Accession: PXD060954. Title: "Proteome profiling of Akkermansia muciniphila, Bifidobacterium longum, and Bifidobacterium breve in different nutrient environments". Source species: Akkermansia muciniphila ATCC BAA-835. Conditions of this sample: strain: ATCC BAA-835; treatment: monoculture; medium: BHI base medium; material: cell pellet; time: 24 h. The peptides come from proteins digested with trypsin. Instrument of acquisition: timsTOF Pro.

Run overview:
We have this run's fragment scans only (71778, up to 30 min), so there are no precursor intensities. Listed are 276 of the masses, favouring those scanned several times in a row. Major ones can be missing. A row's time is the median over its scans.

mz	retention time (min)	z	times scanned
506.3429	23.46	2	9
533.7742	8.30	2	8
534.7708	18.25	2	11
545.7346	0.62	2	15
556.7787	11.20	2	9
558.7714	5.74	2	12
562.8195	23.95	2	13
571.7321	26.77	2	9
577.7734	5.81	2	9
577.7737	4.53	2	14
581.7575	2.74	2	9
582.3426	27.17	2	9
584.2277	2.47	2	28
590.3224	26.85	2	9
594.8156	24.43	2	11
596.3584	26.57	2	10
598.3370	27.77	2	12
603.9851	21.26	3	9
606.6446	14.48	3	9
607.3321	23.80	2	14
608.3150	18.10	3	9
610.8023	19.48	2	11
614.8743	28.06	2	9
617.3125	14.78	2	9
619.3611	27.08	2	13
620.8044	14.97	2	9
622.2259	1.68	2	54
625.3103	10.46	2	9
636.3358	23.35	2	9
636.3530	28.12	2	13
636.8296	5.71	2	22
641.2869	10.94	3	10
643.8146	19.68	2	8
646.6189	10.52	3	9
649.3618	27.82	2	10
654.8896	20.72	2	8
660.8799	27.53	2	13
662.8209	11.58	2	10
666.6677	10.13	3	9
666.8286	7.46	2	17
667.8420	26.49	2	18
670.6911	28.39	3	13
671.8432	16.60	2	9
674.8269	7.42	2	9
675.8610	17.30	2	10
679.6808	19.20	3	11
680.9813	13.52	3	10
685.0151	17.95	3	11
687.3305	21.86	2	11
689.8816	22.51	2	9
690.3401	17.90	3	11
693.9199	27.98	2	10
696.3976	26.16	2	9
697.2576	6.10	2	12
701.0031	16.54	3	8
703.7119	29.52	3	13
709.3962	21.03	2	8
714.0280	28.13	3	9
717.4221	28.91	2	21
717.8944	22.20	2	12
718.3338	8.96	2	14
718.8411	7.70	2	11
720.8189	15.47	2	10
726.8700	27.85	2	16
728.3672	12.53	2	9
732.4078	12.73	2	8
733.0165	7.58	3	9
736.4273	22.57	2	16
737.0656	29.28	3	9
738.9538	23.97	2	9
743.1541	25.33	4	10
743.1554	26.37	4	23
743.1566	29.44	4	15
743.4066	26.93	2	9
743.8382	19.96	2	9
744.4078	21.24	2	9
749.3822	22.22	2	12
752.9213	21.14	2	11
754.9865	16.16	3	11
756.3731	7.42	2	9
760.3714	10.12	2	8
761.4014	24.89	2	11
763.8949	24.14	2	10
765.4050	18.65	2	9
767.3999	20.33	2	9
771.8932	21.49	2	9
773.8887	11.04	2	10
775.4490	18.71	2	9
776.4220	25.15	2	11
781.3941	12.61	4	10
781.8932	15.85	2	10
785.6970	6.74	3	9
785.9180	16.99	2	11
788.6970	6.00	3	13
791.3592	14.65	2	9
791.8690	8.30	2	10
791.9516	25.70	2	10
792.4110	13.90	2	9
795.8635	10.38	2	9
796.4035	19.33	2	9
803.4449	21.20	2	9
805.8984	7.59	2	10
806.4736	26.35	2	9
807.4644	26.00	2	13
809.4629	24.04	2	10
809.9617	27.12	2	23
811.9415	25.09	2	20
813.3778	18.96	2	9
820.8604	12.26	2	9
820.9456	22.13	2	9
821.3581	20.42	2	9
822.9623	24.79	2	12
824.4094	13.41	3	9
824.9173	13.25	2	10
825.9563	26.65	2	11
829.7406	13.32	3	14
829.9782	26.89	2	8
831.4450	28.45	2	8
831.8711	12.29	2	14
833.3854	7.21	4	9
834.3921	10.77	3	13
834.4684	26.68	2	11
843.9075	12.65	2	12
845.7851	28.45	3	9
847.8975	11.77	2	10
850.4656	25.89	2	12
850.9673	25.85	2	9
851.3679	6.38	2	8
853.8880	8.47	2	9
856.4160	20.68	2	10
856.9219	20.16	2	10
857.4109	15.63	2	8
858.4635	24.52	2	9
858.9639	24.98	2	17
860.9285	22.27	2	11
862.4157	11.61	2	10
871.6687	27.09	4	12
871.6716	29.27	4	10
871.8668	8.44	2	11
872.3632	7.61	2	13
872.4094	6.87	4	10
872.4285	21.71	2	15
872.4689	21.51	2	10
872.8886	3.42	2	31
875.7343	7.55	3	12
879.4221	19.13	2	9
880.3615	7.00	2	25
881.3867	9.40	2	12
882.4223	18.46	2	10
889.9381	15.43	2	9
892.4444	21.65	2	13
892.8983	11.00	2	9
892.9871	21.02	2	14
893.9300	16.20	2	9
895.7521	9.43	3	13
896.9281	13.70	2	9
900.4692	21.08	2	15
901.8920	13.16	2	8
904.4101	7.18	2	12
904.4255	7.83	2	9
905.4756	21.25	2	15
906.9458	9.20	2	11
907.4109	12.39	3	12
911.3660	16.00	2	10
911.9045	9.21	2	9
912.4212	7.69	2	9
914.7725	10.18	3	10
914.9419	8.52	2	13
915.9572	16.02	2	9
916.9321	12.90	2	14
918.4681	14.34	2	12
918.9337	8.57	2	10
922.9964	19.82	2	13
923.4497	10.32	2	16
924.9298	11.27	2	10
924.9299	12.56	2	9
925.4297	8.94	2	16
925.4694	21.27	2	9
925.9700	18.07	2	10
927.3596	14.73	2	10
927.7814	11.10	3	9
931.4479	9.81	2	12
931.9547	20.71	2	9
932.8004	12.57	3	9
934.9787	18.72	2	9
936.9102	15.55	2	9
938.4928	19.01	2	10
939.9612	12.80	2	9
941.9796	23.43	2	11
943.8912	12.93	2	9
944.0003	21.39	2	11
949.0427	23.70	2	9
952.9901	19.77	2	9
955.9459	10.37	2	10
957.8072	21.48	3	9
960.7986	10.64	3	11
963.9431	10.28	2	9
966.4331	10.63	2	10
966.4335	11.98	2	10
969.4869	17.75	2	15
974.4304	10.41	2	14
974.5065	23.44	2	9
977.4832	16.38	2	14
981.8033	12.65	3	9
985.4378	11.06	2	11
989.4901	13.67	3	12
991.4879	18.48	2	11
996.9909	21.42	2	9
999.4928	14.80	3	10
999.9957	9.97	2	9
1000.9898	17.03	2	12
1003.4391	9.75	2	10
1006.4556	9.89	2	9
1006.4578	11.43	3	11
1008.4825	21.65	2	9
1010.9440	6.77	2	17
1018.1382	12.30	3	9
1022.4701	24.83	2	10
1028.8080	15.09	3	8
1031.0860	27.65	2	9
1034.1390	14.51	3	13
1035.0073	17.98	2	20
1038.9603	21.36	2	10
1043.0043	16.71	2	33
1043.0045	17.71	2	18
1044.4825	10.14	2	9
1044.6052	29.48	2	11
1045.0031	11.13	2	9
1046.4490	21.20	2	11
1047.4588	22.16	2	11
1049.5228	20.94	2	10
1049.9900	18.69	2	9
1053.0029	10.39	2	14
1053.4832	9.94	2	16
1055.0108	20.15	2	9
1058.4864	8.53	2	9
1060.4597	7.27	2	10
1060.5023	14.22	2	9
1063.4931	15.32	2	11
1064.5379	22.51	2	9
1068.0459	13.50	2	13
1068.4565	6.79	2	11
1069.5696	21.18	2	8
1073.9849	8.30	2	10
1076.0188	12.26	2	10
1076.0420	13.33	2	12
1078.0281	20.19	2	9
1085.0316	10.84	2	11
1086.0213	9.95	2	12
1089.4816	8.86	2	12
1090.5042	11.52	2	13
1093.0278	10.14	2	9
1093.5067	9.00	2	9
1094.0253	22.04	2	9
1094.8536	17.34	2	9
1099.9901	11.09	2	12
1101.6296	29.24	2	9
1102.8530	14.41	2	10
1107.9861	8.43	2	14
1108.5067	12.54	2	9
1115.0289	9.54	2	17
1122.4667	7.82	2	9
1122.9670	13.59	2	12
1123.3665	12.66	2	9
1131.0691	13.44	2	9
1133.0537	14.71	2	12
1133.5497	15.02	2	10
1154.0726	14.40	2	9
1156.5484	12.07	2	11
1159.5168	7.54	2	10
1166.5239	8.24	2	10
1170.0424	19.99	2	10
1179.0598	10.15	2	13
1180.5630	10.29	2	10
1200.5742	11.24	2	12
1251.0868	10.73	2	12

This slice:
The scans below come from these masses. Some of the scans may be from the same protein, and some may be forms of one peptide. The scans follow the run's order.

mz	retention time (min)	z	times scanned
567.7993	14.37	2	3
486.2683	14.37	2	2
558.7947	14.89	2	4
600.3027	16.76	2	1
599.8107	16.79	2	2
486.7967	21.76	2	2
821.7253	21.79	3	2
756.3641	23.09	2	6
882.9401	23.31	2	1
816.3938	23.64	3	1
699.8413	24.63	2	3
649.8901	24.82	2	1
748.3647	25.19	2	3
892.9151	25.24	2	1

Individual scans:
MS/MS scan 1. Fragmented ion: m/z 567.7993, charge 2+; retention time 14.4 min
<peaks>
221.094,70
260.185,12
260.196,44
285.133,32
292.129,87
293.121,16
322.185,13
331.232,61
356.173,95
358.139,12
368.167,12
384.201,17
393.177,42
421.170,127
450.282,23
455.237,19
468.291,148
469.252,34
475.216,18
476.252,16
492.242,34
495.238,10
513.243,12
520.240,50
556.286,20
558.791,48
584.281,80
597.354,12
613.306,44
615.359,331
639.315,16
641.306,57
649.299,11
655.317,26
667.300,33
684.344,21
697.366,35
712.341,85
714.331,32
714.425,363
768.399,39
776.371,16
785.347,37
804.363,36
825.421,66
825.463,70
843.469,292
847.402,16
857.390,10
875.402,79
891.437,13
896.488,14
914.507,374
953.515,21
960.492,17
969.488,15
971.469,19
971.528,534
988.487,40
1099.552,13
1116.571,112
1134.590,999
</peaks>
Suggested sequence: YGAEVFHALK
How sure: very high
Protein: Enolase (eno, A0AAX0WI26)
Labelled peaks: y2 = 260.196; y3 = 331.232; y4 = 468.291; y5 = 615.359; y6 = 714.425; y7 = 843.469; y8 = 914.507; y9 = 971.528; b2 = 221.094; b3 = 292.129; b4 = 421.170; b5 = 520.240; b6 = 667.300; b7 = 804.363; b8 = 875.402; b9 = 988.487; y4-H2O = 450.282; y7-H2O = 825.463; y8-H2O = 896.488; y9-H2O = 953.515; b6-H2O = 649.299; b8-H2O = 857.390; a4 = 393.177; a5 = 492.242; a6 = 639.315; a7 = 776.371; a8 = 847.402; a9 = 960.492; precursor-H2O²⁺ = 558.791; precursor = 1134.590; internal-FH = 285.133; internal-HAL = 322.185; internal-FHA = 356.173; internal-VFH = 384.201; internal-VFHA = 455.237; internal-FHAL = 469.252; internal-EVFH = 513.243

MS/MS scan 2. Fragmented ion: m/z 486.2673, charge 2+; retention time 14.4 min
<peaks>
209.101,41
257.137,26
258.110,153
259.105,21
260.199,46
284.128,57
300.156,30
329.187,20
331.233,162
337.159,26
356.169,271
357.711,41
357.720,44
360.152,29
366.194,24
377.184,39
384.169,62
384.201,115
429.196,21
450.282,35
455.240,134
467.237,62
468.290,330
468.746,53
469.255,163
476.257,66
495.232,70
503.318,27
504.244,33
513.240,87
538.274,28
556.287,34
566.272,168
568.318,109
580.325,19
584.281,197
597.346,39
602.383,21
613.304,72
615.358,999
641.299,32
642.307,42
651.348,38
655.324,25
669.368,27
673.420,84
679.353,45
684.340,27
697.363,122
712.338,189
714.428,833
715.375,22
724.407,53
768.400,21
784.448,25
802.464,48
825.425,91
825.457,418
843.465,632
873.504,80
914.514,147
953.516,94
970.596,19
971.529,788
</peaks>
Against scan 1, the neutral mass is about 163.06 Da lighter. Recurring here: scan 1's y2, y3, y4, y5, y6, y7 and y8. Moved by the same mass: that scan's b4 to 258.110 (b3 here), b6 to 504.244 (b5 here), b7 to 641.299 (b6 here), b8 to 712.338 (b7 here), b9 to 825.425 (b8 here).
Suggested sequence: GAEVFHALK
How sure: very high
Protein: Enolase (eno, A0AAX0WI26)
Labelled peaks: y2 = 260.199; y3 = 331.233; y4 = 468.290; y5 = 615.358; y6 = 714.428; y6²⁺ = 357.720; y7 = 843.465; y8 = 914.514; b3 = 258.110; b5 = 504.244; b6 = 641.299; b7 = 712.338; b8 = 825.425; y4-H2O = 450.282; y7-H2O = 825.457; a6 = 613.304; a7 = 684.340; precursor = 971.529; internal-HA = 209.101; internal-AEV = 300.156; internal-FHA = 356.169; internal-VFH = 384.201; internal-VFHA = 455.240; internal-FHAL = 469.255; internal-EVFH = 513.240

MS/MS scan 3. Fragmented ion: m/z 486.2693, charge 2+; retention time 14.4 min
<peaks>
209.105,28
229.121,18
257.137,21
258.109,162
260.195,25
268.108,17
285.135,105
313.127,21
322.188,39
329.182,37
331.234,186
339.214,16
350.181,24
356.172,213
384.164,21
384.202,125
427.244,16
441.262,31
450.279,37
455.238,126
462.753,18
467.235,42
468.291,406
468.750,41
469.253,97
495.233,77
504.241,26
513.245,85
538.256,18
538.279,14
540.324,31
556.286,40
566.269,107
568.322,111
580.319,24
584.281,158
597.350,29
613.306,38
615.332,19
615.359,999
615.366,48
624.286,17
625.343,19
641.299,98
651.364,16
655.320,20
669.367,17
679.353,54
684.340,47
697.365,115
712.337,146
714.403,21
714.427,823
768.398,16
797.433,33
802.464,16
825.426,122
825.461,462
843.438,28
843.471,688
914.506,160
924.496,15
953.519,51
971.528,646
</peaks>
Same precursor as scan 2 and at about the same time. Recurring here: that scan's b8, y2, y3, y4, y5, y6, y7 and y8.
Suggested sequence: GAEVFHALK
How sure: very high
Protein: Enolase (eno, A0AAX0WI26)
Labelled peaks: y2 = 260.195; y3 = 331.234; y4 = 468.291; y5 = 615.359; y6 = 714.427; y7 = 843.471; y8 = 914.506; b3 = 258.109; b5 = 504.241; b6 = 641.299; b7 = 712.337; b8 = 825.426; y4-H2O = 450.279; y7-H2O = 825.461; a6 = 613.306; a7 = 684.340; precursor = 971.528; internal-FH-CO = 257.137; internal-FH = 285.135; internal-HAL = 322.188; internal-FHA = 356.172; internal-VFH = 384.202; internal-VFHA = 455.238; internal-FHAL = 469.253; internal-EVFH = 513.245

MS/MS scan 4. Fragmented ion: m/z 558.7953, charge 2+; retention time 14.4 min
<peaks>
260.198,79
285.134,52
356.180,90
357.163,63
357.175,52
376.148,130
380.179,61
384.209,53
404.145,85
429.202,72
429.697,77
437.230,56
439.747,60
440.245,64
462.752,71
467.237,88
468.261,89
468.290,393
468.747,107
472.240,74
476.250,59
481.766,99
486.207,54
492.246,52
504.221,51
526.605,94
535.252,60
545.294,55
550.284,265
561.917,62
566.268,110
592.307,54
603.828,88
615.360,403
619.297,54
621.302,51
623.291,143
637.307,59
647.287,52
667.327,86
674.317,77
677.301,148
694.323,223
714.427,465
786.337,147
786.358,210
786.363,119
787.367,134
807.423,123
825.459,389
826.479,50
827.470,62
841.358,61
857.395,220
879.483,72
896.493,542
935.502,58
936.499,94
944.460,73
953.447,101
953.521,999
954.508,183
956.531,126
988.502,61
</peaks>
Compared with scan 1, the neutral mass is about 18.01 Da lighter. Recurring here: scan 1's y2, y4, y5 and y6. Shifted by that mass: that scan's b7 to 786.358, b8 to 857.395, y7 to 825.459, y8 to 896.493, y9 to 953.521.
Suggested sequence: YGAE(-h2o)VFHALK
How sure: high
Protein: Enolase (eno, A0AAX0WI26)
Labelled peaks: y2 = 260.198; y4 = 468.290; y5 = 615.360; y6 = 714.427; y7 = 825.459; y8 = 896.493; y9 = 953.521; b7 = 786.358; b8 = 857.395; b8²⁺ = 429.202; y8-NH3 = 879.483; y8-H2O²⁺ = 439.747; y8-NH3²⁺ = 440.245; y9-H2O = 935.502; y9-NH3 = 936.499; y9-H2O²⁺ = 468.261; y9-NH3²⁺ = 468.747; precursor-NH3²⁺ = 550.284; internal-FH = 285.134; b7 13C = 787.367

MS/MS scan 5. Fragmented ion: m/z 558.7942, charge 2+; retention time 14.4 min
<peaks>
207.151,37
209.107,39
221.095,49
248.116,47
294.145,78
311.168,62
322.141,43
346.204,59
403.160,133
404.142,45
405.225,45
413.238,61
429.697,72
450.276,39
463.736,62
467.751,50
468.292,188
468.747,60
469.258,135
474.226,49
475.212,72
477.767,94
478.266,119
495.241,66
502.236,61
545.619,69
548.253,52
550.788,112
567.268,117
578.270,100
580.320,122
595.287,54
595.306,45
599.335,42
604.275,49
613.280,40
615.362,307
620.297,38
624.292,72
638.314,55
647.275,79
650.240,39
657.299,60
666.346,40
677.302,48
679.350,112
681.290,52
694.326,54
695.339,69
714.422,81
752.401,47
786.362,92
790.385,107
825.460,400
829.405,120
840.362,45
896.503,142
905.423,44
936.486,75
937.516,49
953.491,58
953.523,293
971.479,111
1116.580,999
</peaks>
The same precursor as scan 4 and at about the same time. Shared peaks include that scan's b7, y4, y5, y6, y7, y8 and y9.
Suggested sequence: YGAE(-h2o)VFHALK
How sure: high
Protein: Enolase (eno, A0AAX0WI26)
Labelled peaks: y4 = 468.292; y5 = 615.362; y6 = 714.422; y7 = 825.460; y7²⁺ = 413.238; y8 = 896.503; y9 = 953.523; b2 = 221.095; b4 = 403.160; b5 = 502.236; b7 = 786.362; y9-NH3 = 936.486; y9-NH3²⁺ = 468.747; precursor = 1116.580; internal-FHAL = 469.258

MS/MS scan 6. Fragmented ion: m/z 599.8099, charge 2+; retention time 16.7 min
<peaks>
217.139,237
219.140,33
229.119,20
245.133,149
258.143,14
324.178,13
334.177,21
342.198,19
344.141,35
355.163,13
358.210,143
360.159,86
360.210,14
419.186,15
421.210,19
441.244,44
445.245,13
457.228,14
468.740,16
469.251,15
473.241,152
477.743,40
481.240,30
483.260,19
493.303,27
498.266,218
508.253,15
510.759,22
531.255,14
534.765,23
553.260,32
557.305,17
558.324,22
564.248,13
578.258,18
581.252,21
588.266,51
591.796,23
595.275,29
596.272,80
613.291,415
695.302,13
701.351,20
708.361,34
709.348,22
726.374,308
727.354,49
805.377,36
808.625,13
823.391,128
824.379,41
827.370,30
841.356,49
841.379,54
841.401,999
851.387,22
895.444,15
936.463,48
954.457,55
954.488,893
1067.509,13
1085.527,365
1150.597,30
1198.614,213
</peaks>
Suggested sequence: IMIDLDGT(-h2o)PNK
How sure: high
Protein: Enolase (eno, A0AAX0WI26)
Labelled peaks: y4 = 441.244; y5 = 498.266; y6 = 613.291; y7 = 726.374; y8²⁺ = 421.210; y9 = 954.488; y9²⁺ = 477.743; y10 = 1085.527; b2 = 245.133; b3 = 358.210; b4 = 473.241; b6 = 701.351; b8 = 841.401; y5-NH3 = 481.240; y6-H2O = 595.275; y6-NH3 = 596.272; y7-H2O = 708.361; y7-NH3 = 709.348; y8-NH3 = 824.379; y9-H2O = 936.463; y9-H2O²⁺ = 468.740; y10-H2O = 1067.509; b8-H2O = 823.391; a2 = 217.139; a4 = 445.245; precursor = 1198.614; internal-ID = 229.119; internal-IDL = 342.198; internal-DLD = 344.141; internal-MID = 360.159; internal-IDLD = 457.228

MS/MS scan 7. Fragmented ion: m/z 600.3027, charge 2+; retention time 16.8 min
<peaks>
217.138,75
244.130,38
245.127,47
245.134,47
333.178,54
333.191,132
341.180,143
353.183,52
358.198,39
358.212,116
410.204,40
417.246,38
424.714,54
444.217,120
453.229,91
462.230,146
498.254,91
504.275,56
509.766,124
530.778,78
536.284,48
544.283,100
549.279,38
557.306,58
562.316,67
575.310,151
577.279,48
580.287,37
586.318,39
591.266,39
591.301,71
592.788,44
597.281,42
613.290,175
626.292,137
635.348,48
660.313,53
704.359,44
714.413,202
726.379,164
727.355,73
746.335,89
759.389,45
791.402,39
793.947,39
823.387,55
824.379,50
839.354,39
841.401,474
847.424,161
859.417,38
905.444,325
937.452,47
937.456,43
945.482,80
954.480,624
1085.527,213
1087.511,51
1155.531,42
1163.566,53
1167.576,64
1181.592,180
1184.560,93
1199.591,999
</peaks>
Suggested sequence: IMIDLDGTPN(-nh3)K
How sure: very low
Protein: Enolase (eno, A0AAX0WI26), if the peptide is right
Labelled peaks: y2 = 244.130; y3 = 341.180; y7 = 727.355; b2 = 245.134; b3 = 358.212; b5 = 586.318; b8 = 859.417; y8-H2O = 824.379; y9-H2O = 937.456; b8-H2O = 841.401; a2 = 217.138; precursor-H2O²⁺ = 591.301; precursor = 1199.591

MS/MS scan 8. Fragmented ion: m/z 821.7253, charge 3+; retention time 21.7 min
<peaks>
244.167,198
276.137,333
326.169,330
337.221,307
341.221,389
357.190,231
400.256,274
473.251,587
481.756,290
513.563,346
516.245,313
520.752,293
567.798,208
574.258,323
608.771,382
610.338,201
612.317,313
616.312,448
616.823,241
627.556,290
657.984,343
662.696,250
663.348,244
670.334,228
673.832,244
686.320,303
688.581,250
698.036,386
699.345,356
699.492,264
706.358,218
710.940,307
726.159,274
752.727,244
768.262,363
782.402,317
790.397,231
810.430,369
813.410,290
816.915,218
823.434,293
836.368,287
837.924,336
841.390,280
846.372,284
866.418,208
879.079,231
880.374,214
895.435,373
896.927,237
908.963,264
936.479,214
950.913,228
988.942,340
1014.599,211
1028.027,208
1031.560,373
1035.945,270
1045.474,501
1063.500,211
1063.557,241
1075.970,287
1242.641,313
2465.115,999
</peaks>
Suggested sequence: unassigned

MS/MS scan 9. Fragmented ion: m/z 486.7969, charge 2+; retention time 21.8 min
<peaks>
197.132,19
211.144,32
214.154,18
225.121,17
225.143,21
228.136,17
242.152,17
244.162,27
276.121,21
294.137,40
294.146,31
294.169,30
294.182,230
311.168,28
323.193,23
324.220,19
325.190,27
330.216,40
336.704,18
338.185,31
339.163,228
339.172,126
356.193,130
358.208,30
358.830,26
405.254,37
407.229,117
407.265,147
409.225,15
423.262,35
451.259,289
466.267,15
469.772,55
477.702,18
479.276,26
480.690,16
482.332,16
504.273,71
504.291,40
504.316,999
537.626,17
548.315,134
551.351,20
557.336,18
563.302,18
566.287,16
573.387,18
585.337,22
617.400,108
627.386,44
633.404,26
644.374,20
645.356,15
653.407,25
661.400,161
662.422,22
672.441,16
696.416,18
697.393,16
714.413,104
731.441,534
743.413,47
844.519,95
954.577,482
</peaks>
Suggested sequence: QLNLPLFK
How sure: very high
Protein: Enolase (eno, A0AAX0WI26)
Labelled peaks: y2 = 294.182; y3 = 407.265; y4 = 504.316; y5 = 617.400; y6 = 731.441; y7 = 844.519; b2 = 242.152; b3 = 356.193; y6-NH3 = 714.413; b2-NH3 = 225.121; b3-H2O = 338.185; b3-NH3 = 339.163; b4-H2O = 451.259; b5-H2O = 548.315; b6-H2O = 661.400; a2 = 214.154; internal-LP = 211.144

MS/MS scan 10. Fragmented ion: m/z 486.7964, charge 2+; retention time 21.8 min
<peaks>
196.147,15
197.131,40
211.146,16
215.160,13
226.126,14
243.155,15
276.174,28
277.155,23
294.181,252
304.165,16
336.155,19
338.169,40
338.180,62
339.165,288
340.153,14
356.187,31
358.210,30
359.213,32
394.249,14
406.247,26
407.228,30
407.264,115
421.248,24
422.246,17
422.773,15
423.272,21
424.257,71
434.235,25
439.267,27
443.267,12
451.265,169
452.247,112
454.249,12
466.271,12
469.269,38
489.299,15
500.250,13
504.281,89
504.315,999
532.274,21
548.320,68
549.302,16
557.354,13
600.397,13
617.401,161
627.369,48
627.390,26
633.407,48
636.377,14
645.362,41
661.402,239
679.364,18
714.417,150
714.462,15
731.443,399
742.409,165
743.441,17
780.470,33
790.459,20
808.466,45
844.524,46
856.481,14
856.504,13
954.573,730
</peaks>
The same precursor as scan 9 and at about the same time. The peaks in common include that scan's b3, y2, y3, y4, y5, y6 and y7.
Suggested sequence: QLNLPLFK
How sure: very high
Protein: Enolase (eno, A0AAX0WI26)
Labelled peaks: y2 = 294.181; y3 = 407.264; y4 = 504.315; y5 = 617.401; y6 = 731.443; y7 = 844.524; y7²⁺ = 422.773; b3 = 356.187; b4 = 469.269; y2-NH3 = 277.155; y6-NH3 = 714.417; b3-H2O = 338.180; b3-NH3 = 339.165; b4-H2O = 451.265; b4-NH3 = 452.247; b5-H2O = 548.320; b5-NH3 = 549.302; b6-H2O = 661.402; b7-H2O = 808.466; internal-PLF = 358.210

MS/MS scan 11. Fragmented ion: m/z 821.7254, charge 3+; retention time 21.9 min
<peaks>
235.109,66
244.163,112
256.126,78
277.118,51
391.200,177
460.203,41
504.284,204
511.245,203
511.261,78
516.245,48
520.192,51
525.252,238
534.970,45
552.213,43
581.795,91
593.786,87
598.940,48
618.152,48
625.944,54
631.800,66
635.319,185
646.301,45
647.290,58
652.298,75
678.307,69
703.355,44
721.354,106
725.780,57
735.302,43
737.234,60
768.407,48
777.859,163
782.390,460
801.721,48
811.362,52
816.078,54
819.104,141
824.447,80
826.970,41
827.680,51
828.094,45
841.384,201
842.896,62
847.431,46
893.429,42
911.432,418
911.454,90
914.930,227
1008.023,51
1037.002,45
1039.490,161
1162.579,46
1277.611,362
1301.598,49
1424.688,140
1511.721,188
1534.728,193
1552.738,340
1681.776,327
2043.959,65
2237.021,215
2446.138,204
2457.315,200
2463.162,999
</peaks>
Suggested sequence: IINGGAHSDSPIDFQEFMIM(ox)PK
How sure: very high
Protein: Enolase (eno, A0AAX0WI26)
Labelled peaks: y2 = 244.163; y3 = 391.200; y4 = 504.284; y5 = 635.319; y6 = 782.390; y7 = 911.432; y8 = 1039.490; y9²⁺ = 593.786; y10 = 1301.598; y12 = 1511.721; y20 = 2237.021; b11²⁺ = 525.252; b12 = 1162.579; b12²⁺ = 581.795; b13 = 1277.611; b14 = 1424.688; b15 = 1552.738; b16 = 1681.776; b16²⁺ = 841.384; b17²⁺ = 914.930; b19²⁺ = 1037.002; y7-CH4SO = 847.431; y7-H2O = 893.429; y8-H2O²⁺ = 511.245; b11-H2O²⁺ = 516.245; b15-H2O = 1534.728; precursor = 2463.162; internal-EF = 277.118

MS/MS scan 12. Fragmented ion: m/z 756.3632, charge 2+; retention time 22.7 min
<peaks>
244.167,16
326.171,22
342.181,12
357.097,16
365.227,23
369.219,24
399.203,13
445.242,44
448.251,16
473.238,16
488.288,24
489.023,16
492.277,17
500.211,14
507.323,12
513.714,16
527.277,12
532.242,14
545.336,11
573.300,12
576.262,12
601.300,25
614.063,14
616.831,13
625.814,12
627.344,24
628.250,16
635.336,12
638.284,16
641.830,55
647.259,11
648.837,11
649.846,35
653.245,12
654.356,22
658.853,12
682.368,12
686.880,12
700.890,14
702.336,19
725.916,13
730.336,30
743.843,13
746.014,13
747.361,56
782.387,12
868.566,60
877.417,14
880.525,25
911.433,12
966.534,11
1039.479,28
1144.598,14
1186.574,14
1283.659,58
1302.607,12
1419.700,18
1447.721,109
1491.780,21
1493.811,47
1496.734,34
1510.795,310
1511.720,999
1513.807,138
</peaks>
Relative to scan 11, this peptide measures about 951.44 Da lighter. The peaks in common include that scan's y2, y6, y7 and y8. Shifted by that mass: that scan's b13 to 326.171 (b3 here), b14 to 473.238 (b4 here), b15 to 601.300 (b5 here), b16 to 730.336 (b6 here).
Suggested sequence: PIDFQEFM(ox)IMPK
How sure: moderate
Protein: Enolase (eno, A0AAX0WI26), if the peptide is right
Labelled peaks: y2 = 244.167; y4 = 488.288; y5 = 635.336; y6 = 782.387; y7 = 911.433; y8 = 1039.479; y9 = 1186.574; b3 = 326.171; b4 = 473.238; b5 = 601.300; b6 = 730.336; b7 = 877.417; a4 = 445.242; a5 = 573.300; precursor-H2O²⁺ = 747.361; precursor = 1511.720

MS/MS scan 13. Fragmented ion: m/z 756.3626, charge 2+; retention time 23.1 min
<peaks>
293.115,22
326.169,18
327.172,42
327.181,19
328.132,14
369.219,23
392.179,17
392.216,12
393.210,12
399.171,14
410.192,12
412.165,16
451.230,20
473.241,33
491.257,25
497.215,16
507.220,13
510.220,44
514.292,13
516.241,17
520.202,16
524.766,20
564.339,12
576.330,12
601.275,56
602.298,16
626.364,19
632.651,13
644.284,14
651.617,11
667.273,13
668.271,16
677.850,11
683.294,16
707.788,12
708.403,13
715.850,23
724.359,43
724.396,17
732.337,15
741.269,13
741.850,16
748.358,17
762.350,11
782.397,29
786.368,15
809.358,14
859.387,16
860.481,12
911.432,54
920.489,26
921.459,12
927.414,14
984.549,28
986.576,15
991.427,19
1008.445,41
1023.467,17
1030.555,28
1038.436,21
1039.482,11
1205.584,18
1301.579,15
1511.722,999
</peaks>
Against scan 11, the neutral mass is about 951.44 Da lighter. Recurring here: scan 11's y6, y7, y8 and y10. Shifted by that mass: that scan's b13 to 326.169 (b3 here), b14 to 473.241 (b4 here).
Suggested sequence: PIDFQEFMIM(ox)PK
How sure: moderate
Protein: Enolase (eno, A0AAX0WI26), if the peptide is right
Labelled peaks: y6 = 782.397; y7 = 911.432; y8 = 1039.482; y10 = 1301.579; b3 = 326.169; b4 = 473.241; b8 = 1008.445; b7-H2O = 859.387; b8-NH3 = 991.427; precursor-CH4SO²⁺ = 724.359; precursor = 1511.722

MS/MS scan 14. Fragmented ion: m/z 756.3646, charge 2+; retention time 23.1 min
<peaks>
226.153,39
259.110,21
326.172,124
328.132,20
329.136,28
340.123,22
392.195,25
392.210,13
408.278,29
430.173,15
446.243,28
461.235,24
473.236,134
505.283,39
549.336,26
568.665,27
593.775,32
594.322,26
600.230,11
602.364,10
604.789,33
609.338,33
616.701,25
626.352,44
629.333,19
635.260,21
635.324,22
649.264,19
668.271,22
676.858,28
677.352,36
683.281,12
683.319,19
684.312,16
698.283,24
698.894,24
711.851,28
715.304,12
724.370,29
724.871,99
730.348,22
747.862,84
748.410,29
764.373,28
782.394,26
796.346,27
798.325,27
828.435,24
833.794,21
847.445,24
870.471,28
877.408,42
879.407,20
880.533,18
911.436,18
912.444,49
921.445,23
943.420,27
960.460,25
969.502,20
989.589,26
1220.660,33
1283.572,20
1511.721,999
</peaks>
Suggested sequence: PIDFQEFMIM(ox)PK
How sure: low
Close rivals: PIDFQEFM(ox)IMPK, very low
Protein: Enolase (eno, A0AAX0WI26), if the peptide is right
Labelled peaks, assuming the first: y5 = 635.324; y6 = 782.394; y7 = 911.436; b3 = 326.172; b4 = 473.236; b6 = 730.348; b7 = 877.408; y2-H2O = 226.153; y10-H2O = 1283.572; precursor-CH4SO²⁺ = 724.370; precursor-NH3²⁺ = 747.862; precursor = 1511.721

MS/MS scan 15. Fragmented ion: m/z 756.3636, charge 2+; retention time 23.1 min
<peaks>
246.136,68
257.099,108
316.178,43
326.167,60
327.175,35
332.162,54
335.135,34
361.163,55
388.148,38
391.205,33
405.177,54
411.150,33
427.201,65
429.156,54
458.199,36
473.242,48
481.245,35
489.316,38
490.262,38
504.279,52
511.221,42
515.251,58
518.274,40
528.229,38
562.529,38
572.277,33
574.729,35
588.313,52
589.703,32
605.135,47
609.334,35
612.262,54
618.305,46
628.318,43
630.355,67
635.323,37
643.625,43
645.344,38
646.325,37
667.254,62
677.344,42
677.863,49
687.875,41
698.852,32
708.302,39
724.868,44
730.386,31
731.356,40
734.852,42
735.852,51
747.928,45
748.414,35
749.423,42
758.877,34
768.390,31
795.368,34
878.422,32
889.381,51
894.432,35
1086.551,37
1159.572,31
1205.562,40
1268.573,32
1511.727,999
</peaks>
Compared with scan 11, the neutral mass is about 951.44 Da lighter. Recurring here: that scan's y3, y4 and y5. Moved by the same mass: scan 11's b13 to 326.167 (b3 here), b14 to 473.242 (b4 here).
Suggested sequence: PIDFQEFMIM(ox)PK
How sure: low
Protein: Enolase (eno, A0AAX0WI26), if the peptide is right
Labelled peaks: y3 = 391.205; y4 = 504.279; y5 = 635.323; b3 = 326.167; b4 = 473.242; b10 = 1268.573; y5-NH3 = 618.305; precursor = 1511.727

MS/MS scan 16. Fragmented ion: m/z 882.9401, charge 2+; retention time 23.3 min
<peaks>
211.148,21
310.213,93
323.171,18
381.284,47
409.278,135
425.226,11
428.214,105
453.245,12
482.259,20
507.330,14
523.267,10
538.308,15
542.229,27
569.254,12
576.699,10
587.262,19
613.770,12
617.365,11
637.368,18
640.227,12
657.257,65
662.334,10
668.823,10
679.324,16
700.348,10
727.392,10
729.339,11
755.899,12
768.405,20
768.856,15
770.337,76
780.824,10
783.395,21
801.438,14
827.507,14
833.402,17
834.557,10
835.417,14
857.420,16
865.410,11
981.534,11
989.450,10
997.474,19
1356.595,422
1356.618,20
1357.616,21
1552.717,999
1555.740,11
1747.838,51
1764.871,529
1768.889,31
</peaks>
Suggested sequence: VLPVPMMNIINGGAHSD
How sure: very high
Protein: Enolase (eno, A0AAX0WI26)
Labelled peaks: y7 = 657.257; y8 = 770.337; y10 = 997.474; y13 = 1356.595; y15 = 1552.717; y16²⁺ = 833.402; b3 = 310.213; b4 = 409.278; b6 = 637.368; b7 = 768.405; y7-NH3 = 640.227; y9-H2O = 865.410; a4 = 381.284; precursor = 1764.871; internal-PMMNI = 587.262; internal-PMMNII = 700.348

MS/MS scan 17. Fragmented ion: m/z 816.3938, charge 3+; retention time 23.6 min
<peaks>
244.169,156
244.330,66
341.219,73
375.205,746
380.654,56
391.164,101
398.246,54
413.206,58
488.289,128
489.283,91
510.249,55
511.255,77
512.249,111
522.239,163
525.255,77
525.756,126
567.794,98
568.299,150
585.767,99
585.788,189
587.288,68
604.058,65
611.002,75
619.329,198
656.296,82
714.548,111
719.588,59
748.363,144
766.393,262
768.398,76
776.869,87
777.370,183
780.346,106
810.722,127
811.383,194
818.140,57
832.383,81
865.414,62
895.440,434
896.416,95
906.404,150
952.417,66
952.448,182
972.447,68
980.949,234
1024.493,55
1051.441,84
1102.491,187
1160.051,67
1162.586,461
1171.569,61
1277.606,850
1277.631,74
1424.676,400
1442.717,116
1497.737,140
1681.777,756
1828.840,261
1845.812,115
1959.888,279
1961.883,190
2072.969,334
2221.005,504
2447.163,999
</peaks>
Against scan 11, the neutral mass is about 15.99 Da lighter. Shared peaks include that scan's b11²⁺, b12, b13, b14, b16 and y2. Moved by the same mass: that scan's y3 to 375.205, y4 to 488.289, y5 to 619.329, y6 to 766.393, y7 to 895.440.
Suggested sequence: IINGGAHSDSPIDFQEFMIMPK
How sure: very high
Protein: Enolase (eno, A0AAX0WI26)
Labelled peaks: y2 = 244.169; y3 = 375.205; y4 = 488.289; y5 = 619.329; y6 = 766.393; y7 = 895.440; y8²⁺ = 512.249; y9²⁺ = 585.788; y12²⁺ = 748.363; y20 = 2221.005; b3 = 341.219; b4 = 398.246; b9 = 865.414; b10 = 952.448; b11²⁺ = 525.255; b12 = 1162.586; b13 = 1277.606; b14 = 1424.676; b15²⁺ = 776.869; b16 = 1681.777; b17 = 1828.840; b18 = 1959.888; b19 = 2072.969; b16-H2O²⁺ = 832.383; b17-NH3²⁺ = 906.404; precursor-NH3³⁺ = 810.722; precursor = 2447.163; internal-DFQ = 391.164

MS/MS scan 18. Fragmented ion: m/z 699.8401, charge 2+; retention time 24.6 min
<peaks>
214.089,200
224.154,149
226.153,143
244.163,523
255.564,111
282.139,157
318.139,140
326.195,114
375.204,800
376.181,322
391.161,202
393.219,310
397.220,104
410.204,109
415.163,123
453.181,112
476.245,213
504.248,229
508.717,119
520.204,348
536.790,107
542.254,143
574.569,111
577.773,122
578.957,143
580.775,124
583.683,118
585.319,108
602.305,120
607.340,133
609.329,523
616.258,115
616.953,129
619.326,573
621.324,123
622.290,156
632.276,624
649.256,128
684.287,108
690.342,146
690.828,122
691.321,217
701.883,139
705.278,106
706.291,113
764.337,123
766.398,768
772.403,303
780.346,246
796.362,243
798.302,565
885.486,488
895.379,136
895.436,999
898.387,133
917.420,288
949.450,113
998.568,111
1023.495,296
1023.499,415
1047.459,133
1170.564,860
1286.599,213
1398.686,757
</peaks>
Against scan 17, this peptide measures about 1048.49 Da lighter. Recurring here: that scan's y2, y3, y5, y6 and y7. Shifted by that mass: that scan's b14 to 376.181 (b3 here), b17 to 780.346 (b6 here).
Suggested sequence: IDFQEFMIMPK
How sure: very high
Protein: Enolase (eno, A0AAX0WI26)
Labelled peaks: y2 = 244.163; y3 = 375.204; y5 = 619.326; y6 = 766.398; y7 = 895.436; y8 = 1023.499; y9 = 1170.564; b3 = 376.181; b4 = 504.248; b6 = 780.346; y2-H2O = 226.153; y5-NH3 = 602.305; b5-NH3 = 616.258; a4 = 476.245; precursor-H2O²⁺ = 690.828; precursor-NH3²⁺ = 691.321; internal-DFQ = 391.161; internal-DFQE = 520.204

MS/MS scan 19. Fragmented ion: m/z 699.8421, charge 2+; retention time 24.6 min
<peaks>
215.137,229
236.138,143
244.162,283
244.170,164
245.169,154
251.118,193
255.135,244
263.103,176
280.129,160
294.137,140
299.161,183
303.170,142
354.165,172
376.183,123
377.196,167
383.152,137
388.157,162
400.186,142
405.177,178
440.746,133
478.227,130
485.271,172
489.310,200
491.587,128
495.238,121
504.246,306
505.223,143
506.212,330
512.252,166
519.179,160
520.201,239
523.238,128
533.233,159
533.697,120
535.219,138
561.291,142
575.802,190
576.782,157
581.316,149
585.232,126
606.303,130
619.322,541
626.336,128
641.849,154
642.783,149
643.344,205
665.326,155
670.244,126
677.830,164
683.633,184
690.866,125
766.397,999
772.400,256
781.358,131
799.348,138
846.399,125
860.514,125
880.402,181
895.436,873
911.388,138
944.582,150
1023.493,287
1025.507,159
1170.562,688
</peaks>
Same precursor as scan 18 and at about the same time. Shared peaks include that scan's b3, b4, y2, y5, y6, y7, y8 and y9.
Suggested sequence: IDFQEFMIMPK
How sure: very high
Protein: Enolase (eno, A0AAX0WI26)
Labelled peaks: y2 = 244.162; y5 = 619.322; y6 = 766.397; y7 = 895.436; y8 = 1023.493; y8²⁺ = 512.252; y9 = 1170.562; b3 = 376.183; b4 = 504.246; b7 = 911.388; y9-H2O²⁺ = 576.782; internal-FQE = 405.177; internal-DFQE = 520.201; internal-FMIM = 523.238

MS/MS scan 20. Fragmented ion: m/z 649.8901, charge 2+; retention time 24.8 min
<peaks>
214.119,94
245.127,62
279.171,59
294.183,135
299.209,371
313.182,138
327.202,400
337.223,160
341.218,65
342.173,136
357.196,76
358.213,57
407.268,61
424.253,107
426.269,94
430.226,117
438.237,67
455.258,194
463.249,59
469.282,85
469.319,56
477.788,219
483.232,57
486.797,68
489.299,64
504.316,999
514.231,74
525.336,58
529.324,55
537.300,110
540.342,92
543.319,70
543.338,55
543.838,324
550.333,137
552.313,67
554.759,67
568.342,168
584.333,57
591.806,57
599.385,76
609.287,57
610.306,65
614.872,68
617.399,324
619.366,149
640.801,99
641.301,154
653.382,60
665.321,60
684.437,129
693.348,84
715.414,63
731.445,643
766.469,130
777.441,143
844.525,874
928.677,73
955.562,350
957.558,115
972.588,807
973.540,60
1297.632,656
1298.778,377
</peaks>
Against scan 9, this peptide measures about 326.19 Da heavier. The peaks in common include that scan's y2, y3, y4, y5, y6 and y7. Shifted by that mass: scan 9's b2 to 568.342 (b6 here).
Suggested sequence: AAAIQLNLPLFK
How sure: high
Protein: Enolase (eno, A0AAX0WI26)
Labelled peaks: y2 = 294.183; y3 = 407.268; y4 = 504.316; y5 = 617.399; y6 = 731.445; y7 = 844.525; y8 = 972.588; y8²⁺ = 486.797; y9²⁺ = 543.338; b3 = 214.119; b4 = 327.202; b5 = 455.258; b6 = 568.342; y8-NH3 = 955.562; b5-NH3 = 438.237; b6-H2O = 550.333; a4 = 299.209; precursor = 1298.778; internal-LNL = 341.218; internal-PLF = 358.213; internal-AIQL = 426.269

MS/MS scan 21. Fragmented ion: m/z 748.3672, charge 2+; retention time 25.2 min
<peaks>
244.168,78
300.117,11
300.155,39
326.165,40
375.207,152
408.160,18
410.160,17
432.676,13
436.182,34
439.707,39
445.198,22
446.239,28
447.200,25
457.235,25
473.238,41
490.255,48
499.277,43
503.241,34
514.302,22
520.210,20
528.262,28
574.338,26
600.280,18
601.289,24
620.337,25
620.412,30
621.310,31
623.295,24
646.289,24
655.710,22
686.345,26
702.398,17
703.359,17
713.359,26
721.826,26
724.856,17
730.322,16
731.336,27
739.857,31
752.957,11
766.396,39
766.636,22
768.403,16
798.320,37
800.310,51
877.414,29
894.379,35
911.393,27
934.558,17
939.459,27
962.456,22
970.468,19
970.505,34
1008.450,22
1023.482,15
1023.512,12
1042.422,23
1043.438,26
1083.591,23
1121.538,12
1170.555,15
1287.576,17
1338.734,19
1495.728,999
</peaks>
Compared with scan 19, this peptide measures about 97.05 Da heavier. The peaks in common include scan 19's y2, y6, y8 and y9. Moved by the same mass: that scan's b3 to 473.238 (b4 here), b4 to 601.289 (b5 here), b7 to 1008.450 (b8 here).
Suggested sequence: PIDFQEFMIMPK
How sure: very high
Protein: Enolase (eno, A0AAX0WI26)
Labelled peaks: y2 = 244.168; y3 = 375.207; y6 = 766.396; y8 = 1023.512; y9 = 1170.555; b3 = 326.165; b4 = 473.238; b5 = 601.289; b7 = 877.414; b8 = 1008.450; b9 = 1121.538; y7-NH3²⁺ = 439.707; y8-H2O²⁺ = 503.241; precursor-NH3²⁺ = 739.857; precursor = 1495.728; internal-EFM = 408.160

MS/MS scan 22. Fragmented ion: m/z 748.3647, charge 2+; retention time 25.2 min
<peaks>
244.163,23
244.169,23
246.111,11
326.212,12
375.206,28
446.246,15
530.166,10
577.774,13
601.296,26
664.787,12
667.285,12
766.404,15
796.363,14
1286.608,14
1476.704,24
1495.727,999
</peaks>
Same precursor as scan 21 and at about the same time. Recurring here: scan 21's b5, y2, y3 and y6.
Suggested sequence: PIDFQEFMIMPK
How sure: high
Protein: Enolase (eno, A0AAX0WI26)
Labelled peaks: y2 = 244.163; y3 = 375.206; y6 = 766.404; b5 = 601.296; precursor = 1495.727

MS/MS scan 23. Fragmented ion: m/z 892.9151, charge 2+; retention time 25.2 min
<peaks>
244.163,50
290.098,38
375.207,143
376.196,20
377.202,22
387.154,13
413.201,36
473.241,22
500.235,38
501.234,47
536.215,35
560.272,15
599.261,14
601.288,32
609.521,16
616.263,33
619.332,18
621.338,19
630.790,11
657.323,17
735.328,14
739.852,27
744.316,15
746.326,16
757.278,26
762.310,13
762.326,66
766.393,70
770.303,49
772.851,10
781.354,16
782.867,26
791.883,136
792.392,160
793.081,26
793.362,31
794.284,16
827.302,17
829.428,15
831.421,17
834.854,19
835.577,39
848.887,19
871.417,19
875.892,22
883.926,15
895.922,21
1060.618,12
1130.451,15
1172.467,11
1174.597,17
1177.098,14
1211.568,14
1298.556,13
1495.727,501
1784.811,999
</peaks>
Against scan 21, the neutral mass is about 289.10 Da heavier. The peaks in common include scan 21's y2, y3 and y6. Moved by the same mass: scan 21's b4 to 762.326 (b7 here).
Suggested sequence: SDSPIDFQEFMIMPK
How sure: very high
Protein: Enolase (eno, A0AAX0WI26)
Labelled peaks: y2 = 244.163; y3 = 375.207; y5 = 619.332; y6 = 766.393; y12 = 1495.727; y13²⁺ = 791.883; b3 = 290.098; b4 = 387.154; b5 = 500.235; b7 = 762.326; y12-NH3²⁺ = 739.852; y13-H2O²⁺ = 782.867; b7-H2O = 744.316; precursor-H2O²⁺ = 883.926; precursor = 1784.811; internal-DSPI = 413.201; internal-PIDF = 473.241; internal-QEFM = 536.215

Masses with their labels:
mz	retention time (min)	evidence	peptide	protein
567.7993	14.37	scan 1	YGAEVFHALK	eno
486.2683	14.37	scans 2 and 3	GAEVFHALK	eno
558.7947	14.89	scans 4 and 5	YGAE(-h2o)VFHALK	eno
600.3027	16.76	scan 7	IMIDLDGTPN(-nh3)K (only a guess)	eno, if the peptide is right
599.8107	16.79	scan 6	IMIDLDGT(-h2o)PNK	eno
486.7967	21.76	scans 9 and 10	QLNLPLFK	eno
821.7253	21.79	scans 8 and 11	IINGGAHSDSPIDFQEFMIM(ox)PK	eno
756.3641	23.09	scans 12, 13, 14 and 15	PIDFQEFM(ox)IMPK (uncertain)	eno, if the peptide is right
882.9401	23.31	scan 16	VLPVPMMNIINGGAHSD	eno
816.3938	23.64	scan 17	IINGGAHSDSPIDFQEFMIMPK	eno
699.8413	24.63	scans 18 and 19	IDFQEFMIMPK	eno
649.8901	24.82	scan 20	AAAIQLNLPLFK	eno
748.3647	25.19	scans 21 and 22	PIDFQEFMIMPK	eno
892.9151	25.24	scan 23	SDSPIDFQEFMIMPK	eno

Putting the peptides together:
- Scans 1, 2, 3, 4, 5, 6, 9, 10, 11, 16, 17, 18, 19, 20, 21, 22 and 23: 10 peptides of Enolase (eno, A0AAX0WI26). These scans cover residues 95-105, 123-134, 143-172 and 183-192 of its 429 residues. Scans 7, 12, 13, 14 and 15 may belong here too.